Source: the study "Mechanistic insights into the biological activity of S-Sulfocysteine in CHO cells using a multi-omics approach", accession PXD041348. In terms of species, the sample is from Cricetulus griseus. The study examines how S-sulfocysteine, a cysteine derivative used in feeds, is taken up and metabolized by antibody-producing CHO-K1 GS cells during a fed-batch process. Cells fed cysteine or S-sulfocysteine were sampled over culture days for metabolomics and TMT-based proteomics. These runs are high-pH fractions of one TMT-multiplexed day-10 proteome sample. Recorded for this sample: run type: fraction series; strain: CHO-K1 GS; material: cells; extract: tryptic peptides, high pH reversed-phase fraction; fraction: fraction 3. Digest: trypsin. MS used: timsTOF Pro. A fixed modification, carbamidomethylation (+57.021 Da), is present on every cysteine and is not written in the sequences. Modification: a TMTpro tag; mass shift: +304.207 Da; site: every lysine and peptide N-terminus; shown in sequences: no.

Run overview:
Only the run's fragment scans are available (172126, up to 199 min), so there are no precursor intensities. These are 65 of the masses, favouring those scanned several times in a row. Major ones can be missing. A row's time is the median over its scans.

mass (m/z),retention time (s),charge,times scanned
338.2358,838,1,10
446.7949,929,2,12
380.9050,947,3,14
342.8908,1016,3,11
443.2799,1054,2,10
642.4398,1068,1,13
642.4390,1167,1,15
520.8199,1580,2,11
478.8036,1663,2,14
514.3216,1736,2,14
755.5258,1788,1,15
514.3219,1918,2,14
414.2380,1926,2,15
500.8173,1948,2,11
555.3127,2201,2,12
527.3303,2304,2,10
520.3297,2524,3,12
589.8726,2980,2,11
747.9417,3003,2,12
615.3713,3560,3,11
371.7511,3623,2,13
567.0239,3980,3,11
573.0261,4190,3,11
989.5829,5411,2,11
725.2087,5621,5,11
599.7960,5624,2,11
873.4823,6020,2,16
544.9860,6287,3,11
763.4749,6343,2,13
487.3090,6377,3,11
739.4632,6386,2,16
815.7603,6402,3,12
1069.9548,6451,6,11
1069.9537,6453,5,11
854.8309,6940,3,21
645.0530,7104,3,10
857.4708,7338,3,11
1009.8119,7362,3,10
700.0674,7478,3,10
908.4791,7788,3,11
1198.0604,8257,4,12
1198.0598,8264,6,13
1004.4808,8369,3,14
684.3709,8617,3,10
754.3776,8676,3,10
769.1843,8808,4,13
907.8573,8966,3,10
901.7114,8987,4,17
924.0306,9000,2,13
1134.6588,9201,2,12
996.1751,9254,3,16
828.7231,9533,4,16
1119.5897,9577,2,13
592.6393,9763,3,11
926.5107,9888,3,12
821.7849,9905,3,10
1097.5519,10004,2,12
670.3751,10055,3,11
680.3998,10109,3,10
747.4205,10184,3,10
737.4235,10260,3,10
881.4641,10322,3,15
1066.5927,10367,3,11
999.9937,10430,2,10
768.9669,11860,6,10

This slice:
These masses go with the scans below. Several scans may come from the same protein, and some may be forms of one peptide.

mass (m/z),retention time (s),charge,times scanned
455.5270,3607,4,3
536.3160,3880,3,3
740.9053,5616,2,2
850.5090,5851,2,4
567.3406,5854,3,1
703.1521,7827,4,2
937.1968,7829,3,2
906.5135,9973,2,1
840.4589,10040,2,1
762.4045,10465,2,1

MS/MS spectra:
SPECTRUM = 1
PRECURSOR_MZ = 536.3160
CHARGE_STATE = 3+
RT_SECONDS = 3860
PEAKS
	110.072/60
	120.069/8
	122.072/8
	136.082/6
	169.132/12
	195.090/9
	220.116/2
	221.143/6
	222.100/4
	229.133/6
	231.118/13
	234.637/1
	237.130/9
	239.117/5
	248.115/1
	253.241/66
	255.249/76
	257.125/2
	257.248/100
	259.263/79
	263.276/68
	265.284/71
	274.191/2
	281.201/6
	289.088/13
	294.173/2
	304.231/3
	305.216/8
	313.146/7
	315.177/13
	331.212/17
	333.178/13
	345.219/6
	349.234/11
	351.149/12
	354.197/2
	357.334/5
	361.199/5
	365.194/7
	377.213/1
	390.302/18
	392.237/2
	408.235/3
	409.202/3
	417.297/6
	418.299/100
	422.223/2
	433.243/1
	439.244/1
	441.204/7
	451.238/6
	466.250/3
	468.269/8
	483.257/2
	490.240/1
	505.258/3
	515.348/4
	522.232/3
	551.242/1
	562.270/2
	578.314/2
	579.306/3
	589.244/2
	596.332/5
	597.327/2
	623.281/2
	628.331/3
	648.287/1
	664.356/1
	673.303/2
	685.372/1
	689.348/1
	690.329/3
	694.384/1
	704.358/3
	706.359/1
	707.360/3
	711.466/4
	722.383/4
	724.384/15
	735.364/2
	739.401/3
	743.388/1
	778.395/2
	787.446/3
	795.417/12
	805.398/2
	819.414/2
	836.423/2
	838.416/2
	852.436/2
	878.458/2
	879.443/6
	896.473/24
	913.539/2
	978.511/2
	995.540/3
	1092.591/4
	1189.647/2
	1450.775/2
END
Peptide call: LPPVTAQQHGVR
Posterior probability: 99%
Ion assignments:
* 110.072 = imm. H
* 234.637 = y(4)++
* 274.191 = y(2)
* 305.216 = intact tag
* 331.212 = y(3)
* 390.302 = a(1)
* 418.299 = b(1)
* 451.238 = y(4)-NH3
* 468.269 = y(4)
* 515.348 = b(2)
* 579.306 = y(5)-NH3
* 596.332 = y(5)
* 707.360 = y(6)-NH3
* 711.466 = b(4)
* 724.384 = y(6)
* 778.395 = y(7)-NH3
* 795.417 = y(7)
* 878.458 = y(8)-H2O
* 879.443 = y(8)-NH3
* 896.473 = y(8)
* 978.511 = y(9)-NH3
* 995.540 = y(9)
* 1092.591 = y(10)
* 1189.647 = y(11)

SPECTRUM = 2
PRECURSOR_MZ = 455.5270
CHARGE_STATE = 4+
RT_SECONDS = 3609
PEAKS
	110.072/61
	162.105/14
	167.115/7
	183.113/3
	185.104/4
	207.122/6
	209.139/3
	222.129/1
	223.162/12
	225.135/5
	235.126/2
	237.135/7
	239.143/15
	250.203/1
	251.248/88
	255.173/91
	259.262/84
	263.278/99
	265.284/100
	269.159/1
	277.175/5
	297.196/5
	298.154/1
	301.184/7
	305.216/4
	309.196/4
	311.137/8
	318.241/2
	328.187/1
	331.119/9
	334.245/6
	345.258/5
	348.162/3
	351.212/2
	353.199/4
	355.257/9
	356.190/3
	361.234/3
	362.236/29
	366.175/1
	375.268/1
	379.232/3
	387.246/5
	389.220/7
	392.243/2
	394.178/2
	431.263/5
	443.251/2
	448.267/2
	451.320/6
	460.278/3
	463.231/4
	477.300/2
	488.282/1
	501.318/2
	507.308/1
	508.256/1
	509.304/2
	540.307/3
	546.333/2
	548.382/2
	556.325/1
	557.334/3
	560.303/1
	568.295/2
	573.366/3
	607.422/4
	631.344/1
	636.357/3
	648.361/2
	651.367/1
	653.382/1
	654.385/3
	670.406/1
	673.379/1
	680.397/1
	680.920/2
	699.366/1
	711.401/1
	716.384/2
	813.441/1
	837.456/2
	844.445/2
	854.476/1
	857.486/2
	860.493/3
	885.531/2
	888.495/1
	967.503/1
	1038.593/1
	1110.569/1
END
Peptide call: GPPPRPHLDPK
Posterior probability: 50%
Ion assignments:
* 110.072 = imm. H
* 305.216 = intact tag
* 334.245 = a(1)
* 362.236 = b(1)
* 448.267 = y(5)-H2O++
* 451.320 = y(1)
* 548.382 = y(2)
* 636.357 = b(9)++
* 653.382 = b(4)

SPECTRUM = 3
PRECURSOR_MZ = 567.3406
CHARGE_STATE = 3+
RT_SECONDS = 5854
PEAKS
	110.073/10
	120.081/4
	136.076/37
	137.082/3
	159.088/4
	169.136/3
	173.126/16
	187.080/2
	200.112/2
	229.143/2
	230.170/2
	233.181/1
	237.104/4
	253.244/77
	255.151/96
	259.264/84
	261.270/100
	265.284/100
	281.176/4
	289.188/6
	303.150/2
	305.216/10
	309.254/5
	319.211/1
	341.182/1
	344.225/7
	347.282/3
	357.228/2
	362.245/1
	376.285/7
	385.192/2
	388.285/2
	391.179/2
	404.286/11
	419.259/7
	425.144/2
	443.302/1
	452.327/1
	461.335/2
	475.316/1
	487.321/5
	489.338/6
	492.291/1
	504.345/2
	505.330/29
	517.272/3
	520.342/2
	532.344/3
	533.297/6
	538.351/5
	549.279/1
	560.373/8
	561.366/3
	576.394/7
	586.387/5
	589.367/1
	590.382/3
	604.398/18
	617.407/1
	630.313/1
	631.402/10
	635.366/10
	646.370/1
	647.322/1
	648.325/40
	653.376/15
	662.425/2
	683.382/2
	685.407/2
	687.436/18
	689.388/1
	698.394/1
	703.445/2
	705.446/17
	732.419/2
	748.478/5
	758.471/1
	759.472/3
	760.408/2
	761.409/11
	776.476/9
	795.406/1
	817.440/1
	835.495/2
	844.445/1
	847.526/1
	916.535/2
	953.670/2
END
Peptide call: VTVTAASLDSK
Posterior probability: 99%
Ion assignments:
* 305.216 = intact tag
* 376.285 = a(1)
* 404.286 = b(1)
* 487.321 = b(2)-H2O
* 505.330 = b(2)
* 520.342 = y(2)-H2O
* 538.351 = y(2)
* 586.387 = b(3)-H2O
* 604.398 = b(3)
* 635.366 = y(3)-H2O
* 653.376 = y(3)
* 687.436 = b(4)-H2O
* 705.446 = b(4)
* 758.471 = b(5)-H2O
* 776.476 = b(5)
* 847.526 = b(6)
* 916.535 = b(7)-H2O

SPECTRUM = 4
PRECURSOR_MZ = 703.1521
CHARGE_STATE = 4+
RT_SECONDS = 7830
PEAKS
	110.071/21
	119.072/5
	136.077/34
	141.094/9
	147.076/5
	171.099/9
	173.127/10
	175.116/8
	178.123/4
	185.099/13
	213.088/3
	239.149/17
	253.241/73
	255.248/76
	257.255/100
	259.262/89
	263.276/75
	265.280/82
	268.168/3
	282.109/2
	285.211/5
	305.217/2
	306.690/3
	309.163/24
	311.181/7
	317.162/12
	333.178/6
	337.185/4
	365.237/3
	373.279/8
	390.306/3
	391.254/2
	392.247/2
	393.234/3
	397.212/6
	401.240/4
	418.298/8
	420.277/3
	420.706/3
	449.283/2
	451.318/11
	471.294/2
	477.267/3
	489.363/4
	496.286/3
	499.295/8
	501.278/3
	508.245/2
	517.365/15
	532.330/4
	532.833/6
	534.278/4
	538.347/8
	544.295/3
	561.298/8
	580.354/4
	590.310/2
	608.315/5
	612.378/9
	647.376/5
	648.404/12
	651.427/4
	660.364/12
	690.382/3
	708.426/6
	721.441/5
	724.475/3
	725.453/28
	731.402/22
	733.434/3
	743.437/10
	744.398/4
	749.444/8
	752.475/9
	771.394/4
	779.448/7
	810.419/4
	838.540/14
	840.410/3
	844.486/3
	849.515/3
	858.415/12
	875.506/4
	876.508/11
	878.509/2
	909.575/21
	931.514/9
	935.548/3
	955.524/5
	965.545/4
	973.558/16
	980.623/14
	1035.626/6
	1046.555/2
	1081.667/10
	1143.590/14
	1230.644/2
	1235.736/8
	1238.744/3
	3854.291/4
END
Peptide call: GHLLLAATPGLVEEMPPAQEK
Posterior probability: 99%
Ion assignments:
* 110.071 = imm. H
* 306.690 = b(3)++
* 451.318 = y(1)
* 471.294 = a(2)
* 499.295 = b(2)
* 532.330 = b(8)-H2O++
* 544.295 = y(7)-NH3++
* 580.354 = y(2)
* 608.315 = y(8)-H2O++
* 612.378 = b(3)
* 708.426 = y(3)
* 725.453 = b(4)
* 779.448 = y(4)
* 838.540 = b(5)
* 844.486 = b(14)-H2O++
* 876.508 = y(5)
* 909.575 = b(6)
* 973.558 = y(6)
* 980.623 = b(7)
* 1081.667 = b(8)
* 1235.736 = b(10)

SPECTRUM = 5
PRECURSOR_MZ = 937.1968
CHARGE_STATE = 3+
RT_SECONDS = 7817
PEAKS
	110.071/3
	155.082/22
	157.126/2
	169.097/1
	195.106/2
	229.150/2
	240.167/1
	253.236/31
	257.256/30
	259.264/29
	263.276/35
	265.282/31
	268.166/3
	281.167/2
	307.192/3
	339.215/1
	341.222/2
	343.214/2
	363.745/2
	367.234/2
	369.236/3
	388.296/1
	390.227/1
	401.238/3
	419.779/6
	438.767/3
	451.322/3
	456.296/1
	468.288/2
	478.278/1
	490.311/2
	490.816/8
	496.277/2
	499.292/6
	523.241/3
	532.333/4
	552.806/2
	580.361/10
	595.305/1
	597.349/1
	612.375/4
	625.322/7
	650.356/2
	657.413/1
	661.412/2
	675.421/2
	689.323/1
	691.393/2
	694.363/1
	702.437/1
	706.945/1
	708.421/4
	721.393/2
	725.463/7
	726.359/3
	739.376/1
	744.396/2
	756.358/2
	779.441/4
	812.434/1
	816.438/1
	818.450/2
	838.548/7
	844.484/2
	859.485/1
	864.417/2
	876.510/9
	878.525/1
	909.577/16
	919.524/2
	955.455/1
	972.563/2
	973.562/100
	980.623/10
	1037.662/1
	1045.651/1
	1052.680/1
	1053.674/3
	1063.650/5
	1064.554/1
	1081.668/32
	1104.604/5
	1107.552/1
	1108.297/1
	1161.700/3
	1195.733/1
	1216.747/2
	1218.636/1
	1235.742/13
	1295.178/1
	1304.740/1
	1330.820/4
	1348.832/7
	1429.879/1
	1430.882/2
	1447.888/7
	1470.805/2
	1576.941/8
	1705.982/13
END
Same neutral mass as scan 4, at another charge and at about the same time. Shared peaks include that scan's b(7), b(8), b(10), y(1), y(2), y(3), y(5) and y(6).
Peptide call: GHLLLAATPGLVEEMPPAQEK
Posterior probability: 99%
Ion assignments:
* 110.071 = imm. H
* 155.082 = internal-PG
* 169.097 = internal-PA
* 268.166 = internal-PGL
* 367.234 = internal-PGLV
* 390.227 = y(4)++
* 419.779 = b(5)++
* 451.322 = y(1)
* 478.278 = y(6)-H2O++
* 490.816 = b(7)++
* 496.277 = internal-PGLVE
* 499.292 = b(2)
* 532.333 = b(8)-H2O++
* 552.806 = y(7)++
* 580.361 = y(2)
* 612.375 = b(3)
* 625.322 = internal-PGLVEE
* 691.393 = y(3)-NH3
* 708.421 = y(3)
* 725.463 = b(4)
* 816.438 = y(12)++
* 838.548 = b(5)
* 844.484 = b(14)-H2O++
* 859.485 = y(5)-NH3
* 876.510 = y(5)
* 909.577 = b(6)
* 973.562 = y(6)
* 980.623 = b(7)
* 1053.674 = a(8)
* 1063.650 = b(8)-H2O
* 1081.668 = b(8)
* 1104.604 = y(7)
* 1235.742 = b(10)
* 1330.820 = b(11)-H2O
* 1348.832 = b(11)
* 1429.879 = b(12)-H2O
* 1430.882 = b(12)-H2O 13C
* 1447.888 = b(12)
* 1576.941 = b(13)
* 1705.982 = b(14)

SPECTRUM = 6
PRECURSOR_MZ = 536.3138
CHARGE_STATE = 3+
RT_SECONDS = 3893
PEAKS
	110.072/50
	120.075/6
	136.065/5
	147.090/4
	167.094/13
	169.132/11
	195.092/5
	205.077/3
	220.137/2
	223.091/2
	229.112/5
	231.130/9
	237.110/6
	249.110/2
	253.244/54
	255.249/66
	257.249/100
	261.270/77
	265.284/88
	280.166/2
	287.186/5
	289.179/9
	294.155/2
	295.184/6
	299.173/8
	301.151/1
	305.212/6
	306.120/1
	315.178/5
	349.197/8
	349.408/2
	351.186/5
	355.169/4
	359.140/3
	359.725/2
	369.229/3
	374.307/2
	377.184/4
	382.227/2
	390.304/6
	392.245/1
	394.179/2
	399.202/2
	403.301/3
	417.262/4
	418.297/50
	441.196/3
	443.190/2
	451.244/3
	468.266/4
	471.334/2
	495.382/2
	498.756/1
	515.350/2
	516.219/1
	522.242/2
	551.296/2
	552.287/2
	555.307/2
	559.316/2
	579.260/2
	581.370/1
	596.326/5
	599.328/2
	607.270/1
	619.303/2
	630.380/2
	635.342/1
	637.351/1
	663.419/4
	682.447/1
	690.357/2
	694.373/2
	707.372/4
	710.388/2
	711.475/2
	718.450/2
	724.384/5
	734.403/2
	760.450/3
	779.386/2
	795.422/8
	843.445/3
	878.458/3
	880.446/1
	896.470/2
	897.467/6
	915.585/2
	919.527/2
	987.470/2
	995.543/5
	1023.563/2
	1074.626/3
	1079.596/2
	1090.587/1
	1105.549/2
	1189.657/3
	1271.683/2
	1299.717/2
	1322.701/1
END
The same precursor as scan 1. The peaks in common include scan 1's b(4), y(4), y(5), y(6), y(7), y(8), y(9) and y(11).
Peptide call: LPPVTAQQHGVR
Posterior probability: 99%
Ion assignments:
* 110.072 = imm. H
* 305.212 = intact tag
* 390.304 = a(1)
* 418.297 = b(1)
* 451.244 = y(4)-NH3
* 468.266 = y(4)
* 515.350 = b(2)
* 596.326 = y(5)
* 711.475 = b(4)
* 724.384 = y(6)
* 795.422 = y(7)
* 878.458 = y(8)-H2O
* 896.470 = y(8)
* 995.543 = y(9)
* 1189.657 = y(11)

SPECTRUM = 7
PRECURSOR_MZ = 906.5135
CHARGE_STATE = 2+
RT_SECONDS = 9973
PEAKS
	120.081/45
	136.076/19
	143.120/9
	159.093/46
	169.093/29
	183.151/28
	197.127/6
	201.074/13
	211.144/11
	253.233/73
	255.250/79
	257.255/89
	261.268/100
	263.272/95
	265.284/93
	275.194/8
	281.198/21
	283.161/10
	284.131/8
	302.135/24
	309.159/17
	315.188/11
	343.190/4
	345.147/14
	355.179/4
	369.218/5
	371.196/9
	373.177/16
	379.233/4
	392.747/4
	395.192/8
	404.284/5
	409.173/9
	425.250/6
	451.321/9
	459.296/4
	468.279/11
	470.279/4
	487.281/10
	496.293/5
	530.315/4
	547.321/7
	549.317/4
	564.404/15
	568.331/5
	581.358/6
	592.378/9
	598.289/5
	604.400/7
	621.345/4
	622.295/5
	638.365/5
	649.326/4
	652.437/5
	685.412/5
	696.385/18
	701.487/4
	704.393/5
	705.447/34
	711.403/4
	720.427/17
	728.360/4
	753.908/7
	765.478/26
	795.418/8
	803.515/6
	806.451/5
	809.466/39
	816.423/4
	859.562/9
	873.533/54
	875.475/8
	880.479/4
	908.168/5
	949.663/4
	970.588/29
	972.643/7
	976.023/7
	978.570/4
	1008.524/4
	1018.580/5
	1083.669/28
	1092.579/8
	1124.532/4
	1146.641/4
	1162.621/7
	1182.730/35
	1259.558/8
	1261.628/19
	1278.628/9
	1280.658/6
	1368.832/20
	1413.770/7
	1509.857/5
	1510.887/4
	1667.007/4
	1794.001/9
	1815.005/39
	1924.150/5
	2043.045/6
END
Peptide call: VSLTPAPLVWAAPGE
Posterior probability: 99%
Ion assignments:
* 159.093 = imm. W
* 302.135 = y(3)
* 373.177 = y(4)
* 404.284 = b(1)
* 604.400 = b(3)
* 705.447 = b(4)
* 873.533 = b(6)
* 970.588 = b(7)
* 1083.669 = b(8)
* 1182.730 = b(9)
* 1368.832 = b(10)
* 1510.887 = b(12)

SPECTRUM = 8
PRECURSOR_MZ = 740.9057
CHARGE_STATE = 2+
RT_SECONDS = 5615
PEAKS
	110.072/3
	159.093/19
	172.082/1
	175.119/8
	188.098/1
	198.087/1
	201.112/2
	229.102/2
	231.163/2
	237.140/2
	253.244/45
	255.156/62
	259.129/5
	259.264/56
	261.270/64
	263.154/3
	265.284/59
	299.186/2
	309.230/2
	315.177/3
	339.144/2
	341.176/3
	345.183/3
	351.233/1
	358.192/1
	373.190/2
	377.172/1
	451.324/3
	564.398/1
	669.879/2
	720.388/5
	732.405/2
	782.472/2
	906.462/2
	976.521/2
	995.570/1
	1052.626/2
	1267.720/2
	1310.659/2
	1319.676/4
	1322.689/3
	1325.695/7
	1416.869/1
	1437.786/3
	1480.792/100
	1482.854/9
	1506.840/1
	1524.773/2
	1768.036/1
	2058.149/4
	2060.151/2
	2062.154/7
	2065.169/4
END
Peptide call: AEGGTWLSTVR
Posterior probability: 90%
Ion assignments:
* 159.093 = imm. W
* 175.119 = y(1)
* 720.388 = b(5)
* 732.405 = prec-NH3++
* 906.462 = b(6)
* 976.521 = y(9)

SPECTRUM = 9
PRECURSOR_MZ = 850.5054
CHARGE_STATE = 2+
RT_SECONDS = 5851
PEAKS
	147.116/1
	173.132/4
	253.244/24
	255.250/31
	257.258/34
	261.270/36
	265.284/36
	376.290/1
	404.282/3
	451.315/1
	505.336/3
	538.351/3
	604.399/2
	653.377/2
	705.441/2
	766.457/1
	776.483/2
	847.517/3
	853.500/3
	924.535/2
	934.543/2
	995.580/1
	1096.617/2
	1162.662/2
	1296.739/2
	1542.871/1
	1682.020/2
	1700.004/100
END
The same neutral mass as scan 3, at another charge and at about the same time. Shared peaks include scan 3's b(1), b(2), b(3), b(4), b(5), b(6), y(2) and y(3).
Peptide call: VTVTAASLDSK
Posterior probability: 90%
Ion assignments:
* 376.290 = a(1)
* 404.282 = b(1)
* 451.315 = y(1)
* 505.336 = b(2)
* 538.351 = y(2)
* 604.399 = b(3)
* 653.377 = y(3)
* 705.441 = b(4)
* 766.457 = y(4)
* 776.483 = b(5)
* 847.517 = b(6)
* 853.500 = y(5)
* 924.535 = y(6)
* 934.543 = b(7)
* 995.580 = y(7)
* 1096.617 = y(8)
* 1162.662 = b(9)
* 1296.739 = y(10)
* 1700.004 = prec

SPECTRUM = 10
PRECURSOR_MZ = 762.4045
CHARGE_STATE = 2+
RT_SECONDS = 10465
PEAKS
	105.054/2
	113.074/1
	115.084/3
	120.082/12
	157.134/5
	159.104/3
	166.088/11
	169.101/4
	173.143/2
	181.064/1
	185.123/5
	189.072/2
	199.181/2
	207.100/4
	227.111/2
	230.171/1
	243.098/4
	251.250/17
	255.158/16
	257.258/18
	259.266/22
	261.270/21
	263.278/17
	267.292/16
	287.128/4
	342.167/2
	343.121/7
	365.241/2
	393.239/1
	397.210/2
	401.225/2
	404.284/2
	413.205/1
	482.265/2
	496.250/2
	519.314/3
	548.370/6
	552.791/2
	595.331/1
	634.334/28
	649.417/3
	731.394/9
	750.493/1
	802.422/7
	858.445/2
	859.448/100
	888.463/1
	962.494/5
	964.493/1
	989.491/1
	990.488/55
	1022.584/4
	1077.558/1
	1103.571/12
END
Peptide call: VDDPAGMLLAAF
Posterior probability: 99%
Ion assignments:
* 120.082 = imm. F
* 166.088 = y(1)
* 404.284 = b(1)
* 519.314 = b(2)
* 634.334 = b(3)
* 731.394 = b(4)
* 802.422 = b(5)
* 859.448 = b(6)
* 962.494 = a(7)
* 990.488 = b(7)
* 1103.571 = b(8)

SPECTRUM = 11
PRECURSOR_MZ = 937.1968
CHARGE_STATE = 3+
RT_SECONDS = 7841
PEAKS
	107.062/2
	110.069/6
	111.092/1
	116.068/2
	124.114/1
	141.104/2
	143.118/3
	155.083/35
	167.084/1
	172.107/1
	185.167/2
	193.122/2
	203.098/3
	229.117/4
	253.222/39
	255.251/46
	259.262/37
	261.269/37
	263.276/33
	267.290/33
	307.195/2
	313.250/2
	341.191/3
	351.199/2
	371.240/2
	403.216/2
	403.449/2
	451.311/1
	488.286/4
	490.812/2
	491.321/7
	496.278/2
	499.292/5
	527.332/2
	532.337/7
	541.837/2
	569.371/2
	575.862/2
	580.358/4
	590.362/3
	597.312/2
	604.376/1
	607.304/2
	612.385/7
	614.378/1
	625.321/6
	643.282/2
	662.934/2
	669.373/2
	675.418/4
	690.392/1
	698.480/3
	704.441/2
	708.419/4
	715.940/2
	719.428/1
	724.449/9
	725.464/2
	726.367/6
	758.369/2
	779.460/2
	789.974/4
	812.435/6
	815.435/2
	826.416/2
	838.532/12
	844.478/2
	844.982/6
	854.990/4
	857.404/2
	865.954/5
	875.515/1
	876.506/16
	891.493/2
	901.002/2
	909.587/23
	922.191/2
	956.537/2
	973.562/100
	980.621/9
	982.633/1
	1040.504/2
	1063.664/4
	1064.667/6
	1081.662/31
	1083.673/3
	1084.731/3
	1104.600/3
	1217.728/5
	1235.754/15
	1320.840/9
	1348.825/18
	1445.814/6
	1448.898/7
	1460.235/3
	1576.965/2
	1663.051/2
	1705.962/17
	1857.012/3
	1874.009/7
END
Same precursor as scan 5 and at about the same time. Shared peaks include that scan's b(13), b(14), y(1), y(2), y(3), y(5), y(6) and y(7).
Peptide call: GHLLLAATPGLVEEMPPAQEK
Posterior probability: 99%
Ion assignments:
* 110.069 = imm. H
* 229.117 = internal-VE
* 451.311 = y(1)
* 490.812 = b(7)++
* 496.278 = internal-PGLVE
* 499.292 = b(2)
* 532.337 = b(8)-H2O++
* 580.358 = y(2)
* 612.385 = b(3)
* 625.321 = internal-PGLVEE
* 708.419 = y(3)
* 724.449 = b(12)++
* 725.464 = b(4)
* 779.460 = y(4)
* 838.532 = b(5)
* 844.478 = b(14)-H2O++
* 876.506 = y(5)
* 909.587 = b(6)
* 956.537 = y(6)-NH3
* 973.562 = y(6)
* 980.621 = b(7)
* 1063.664 = b(8)-H2O
* 1081.662 = b(8)
* 1104.600 = y(7)
* 1217.728 = b(10)-H2O
* 1235.754 = b(10)
* 1348.825 = b(11)
* 1576.965 = b(13)
* 1705.962 = b(14)

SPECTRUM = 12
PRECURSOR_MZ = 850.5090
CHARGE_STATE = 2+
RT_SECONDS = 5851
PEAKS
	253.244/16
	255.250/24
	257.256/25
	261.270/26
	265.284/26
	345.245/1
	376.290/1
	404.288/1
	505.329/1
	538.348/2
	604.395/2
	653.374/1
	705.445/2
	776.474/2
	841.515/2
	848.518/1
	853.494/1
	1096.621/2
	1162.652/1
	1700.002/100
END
Same neutral mass as scan 3, in a different charge state and at about the same time. The peaks in common include that scan's b(1), b(2), b(3), b(4), b(5), y(2) and y(3).
Peptide call: VTVTAASLDSK
Posterior probability: 90%
Ion assignments:
* 376.290 = a(1)
* 404.288 = b(1)
* 505.329 = b(2)
* 538.348 = y(2)
* 604.395 = b(3)
* 653.374 = y(3)
* 705.445 = b(4)
* 776.474 = b(5)
* 841.515 = prec-H2O++
* 853.494 = y(5)
* 1096.621 = y(8)
* 1162.652 = b(9)
* 1700.002 = prec

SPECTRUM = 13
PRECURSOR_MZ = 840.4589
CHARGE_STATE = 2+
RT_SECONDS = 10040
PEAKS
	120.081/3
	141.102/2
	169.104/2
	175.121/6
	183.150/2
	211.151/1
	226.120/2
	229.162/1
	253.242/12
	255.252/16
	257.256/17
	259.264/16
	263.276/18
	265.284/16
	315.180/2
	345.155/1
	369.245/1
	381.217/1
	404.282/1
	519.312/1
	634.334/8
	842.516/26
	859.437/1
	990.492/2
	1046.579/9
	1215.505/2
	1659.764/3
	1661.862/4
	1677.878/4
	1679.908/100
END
Relative to scan 10, this peptide measures about 156.11 Da heavier. The peaks in common include scan 10's b(1), b(2), b(3), b(6) and b(7).
Peptide call: VDDPAGMLLAAFR
Posterior probability: 90%
Ion assignments:
* 120.081 = imm. F
* 175.121 = y(1)
* 404.282 = b(1)
* 519.312 = b(2)
* 634.334 = b(3)
* 859.437 = b(6)
* 990.492 = b(7)
* 1046.579 = y(10)
* 1679.908 = prec

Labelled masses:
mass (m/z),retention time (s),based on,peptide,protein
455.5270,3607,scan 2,GPPPRPHLDPK (uncertain),"Tapasin (G3I6W3), if the peptide is right"
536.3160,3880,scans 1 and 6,LPPVTAQQHGVR,Tapasin (G3I6W3)
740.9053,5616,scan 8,AEGGTWLSTVR,Tapasin (G3I6W3)
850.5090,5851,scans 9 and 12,VTVTAASLDSK,Tapasin (G3I6W3)
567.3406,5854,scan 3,VTVTAASLDSK,Tapasin (G3I6W3)
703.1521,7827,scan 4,GHLLLAATPGLVEEMPPAQEK,Tapasin (G3I6W3)
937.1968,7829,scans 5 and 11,GHLLLAATPGLVEEMPPAQEK,Tapasin (G3I6W3)
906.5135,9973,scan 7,VSLTPAPLVWAAPGE,Tapasin (G3I6W3)
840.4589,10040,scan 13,VDDPAGMLLAAFR,Tapasin (G3I6W3)
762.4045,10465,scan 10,VDDPAGMLLAAF,Tapasin (G3I6W3)

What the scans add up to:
- Scans 1, 3, 4, 5, 6, 7, 8, 9, 10, 11, 12 and 13: 7 peptides of Tapasin (I79_019241, G3I6W3). These scans cover residues 68-80, 214-234, 294-308, 343-353, 368-379 and 470-480 of its 483 residues. Scan 2 may belong here too.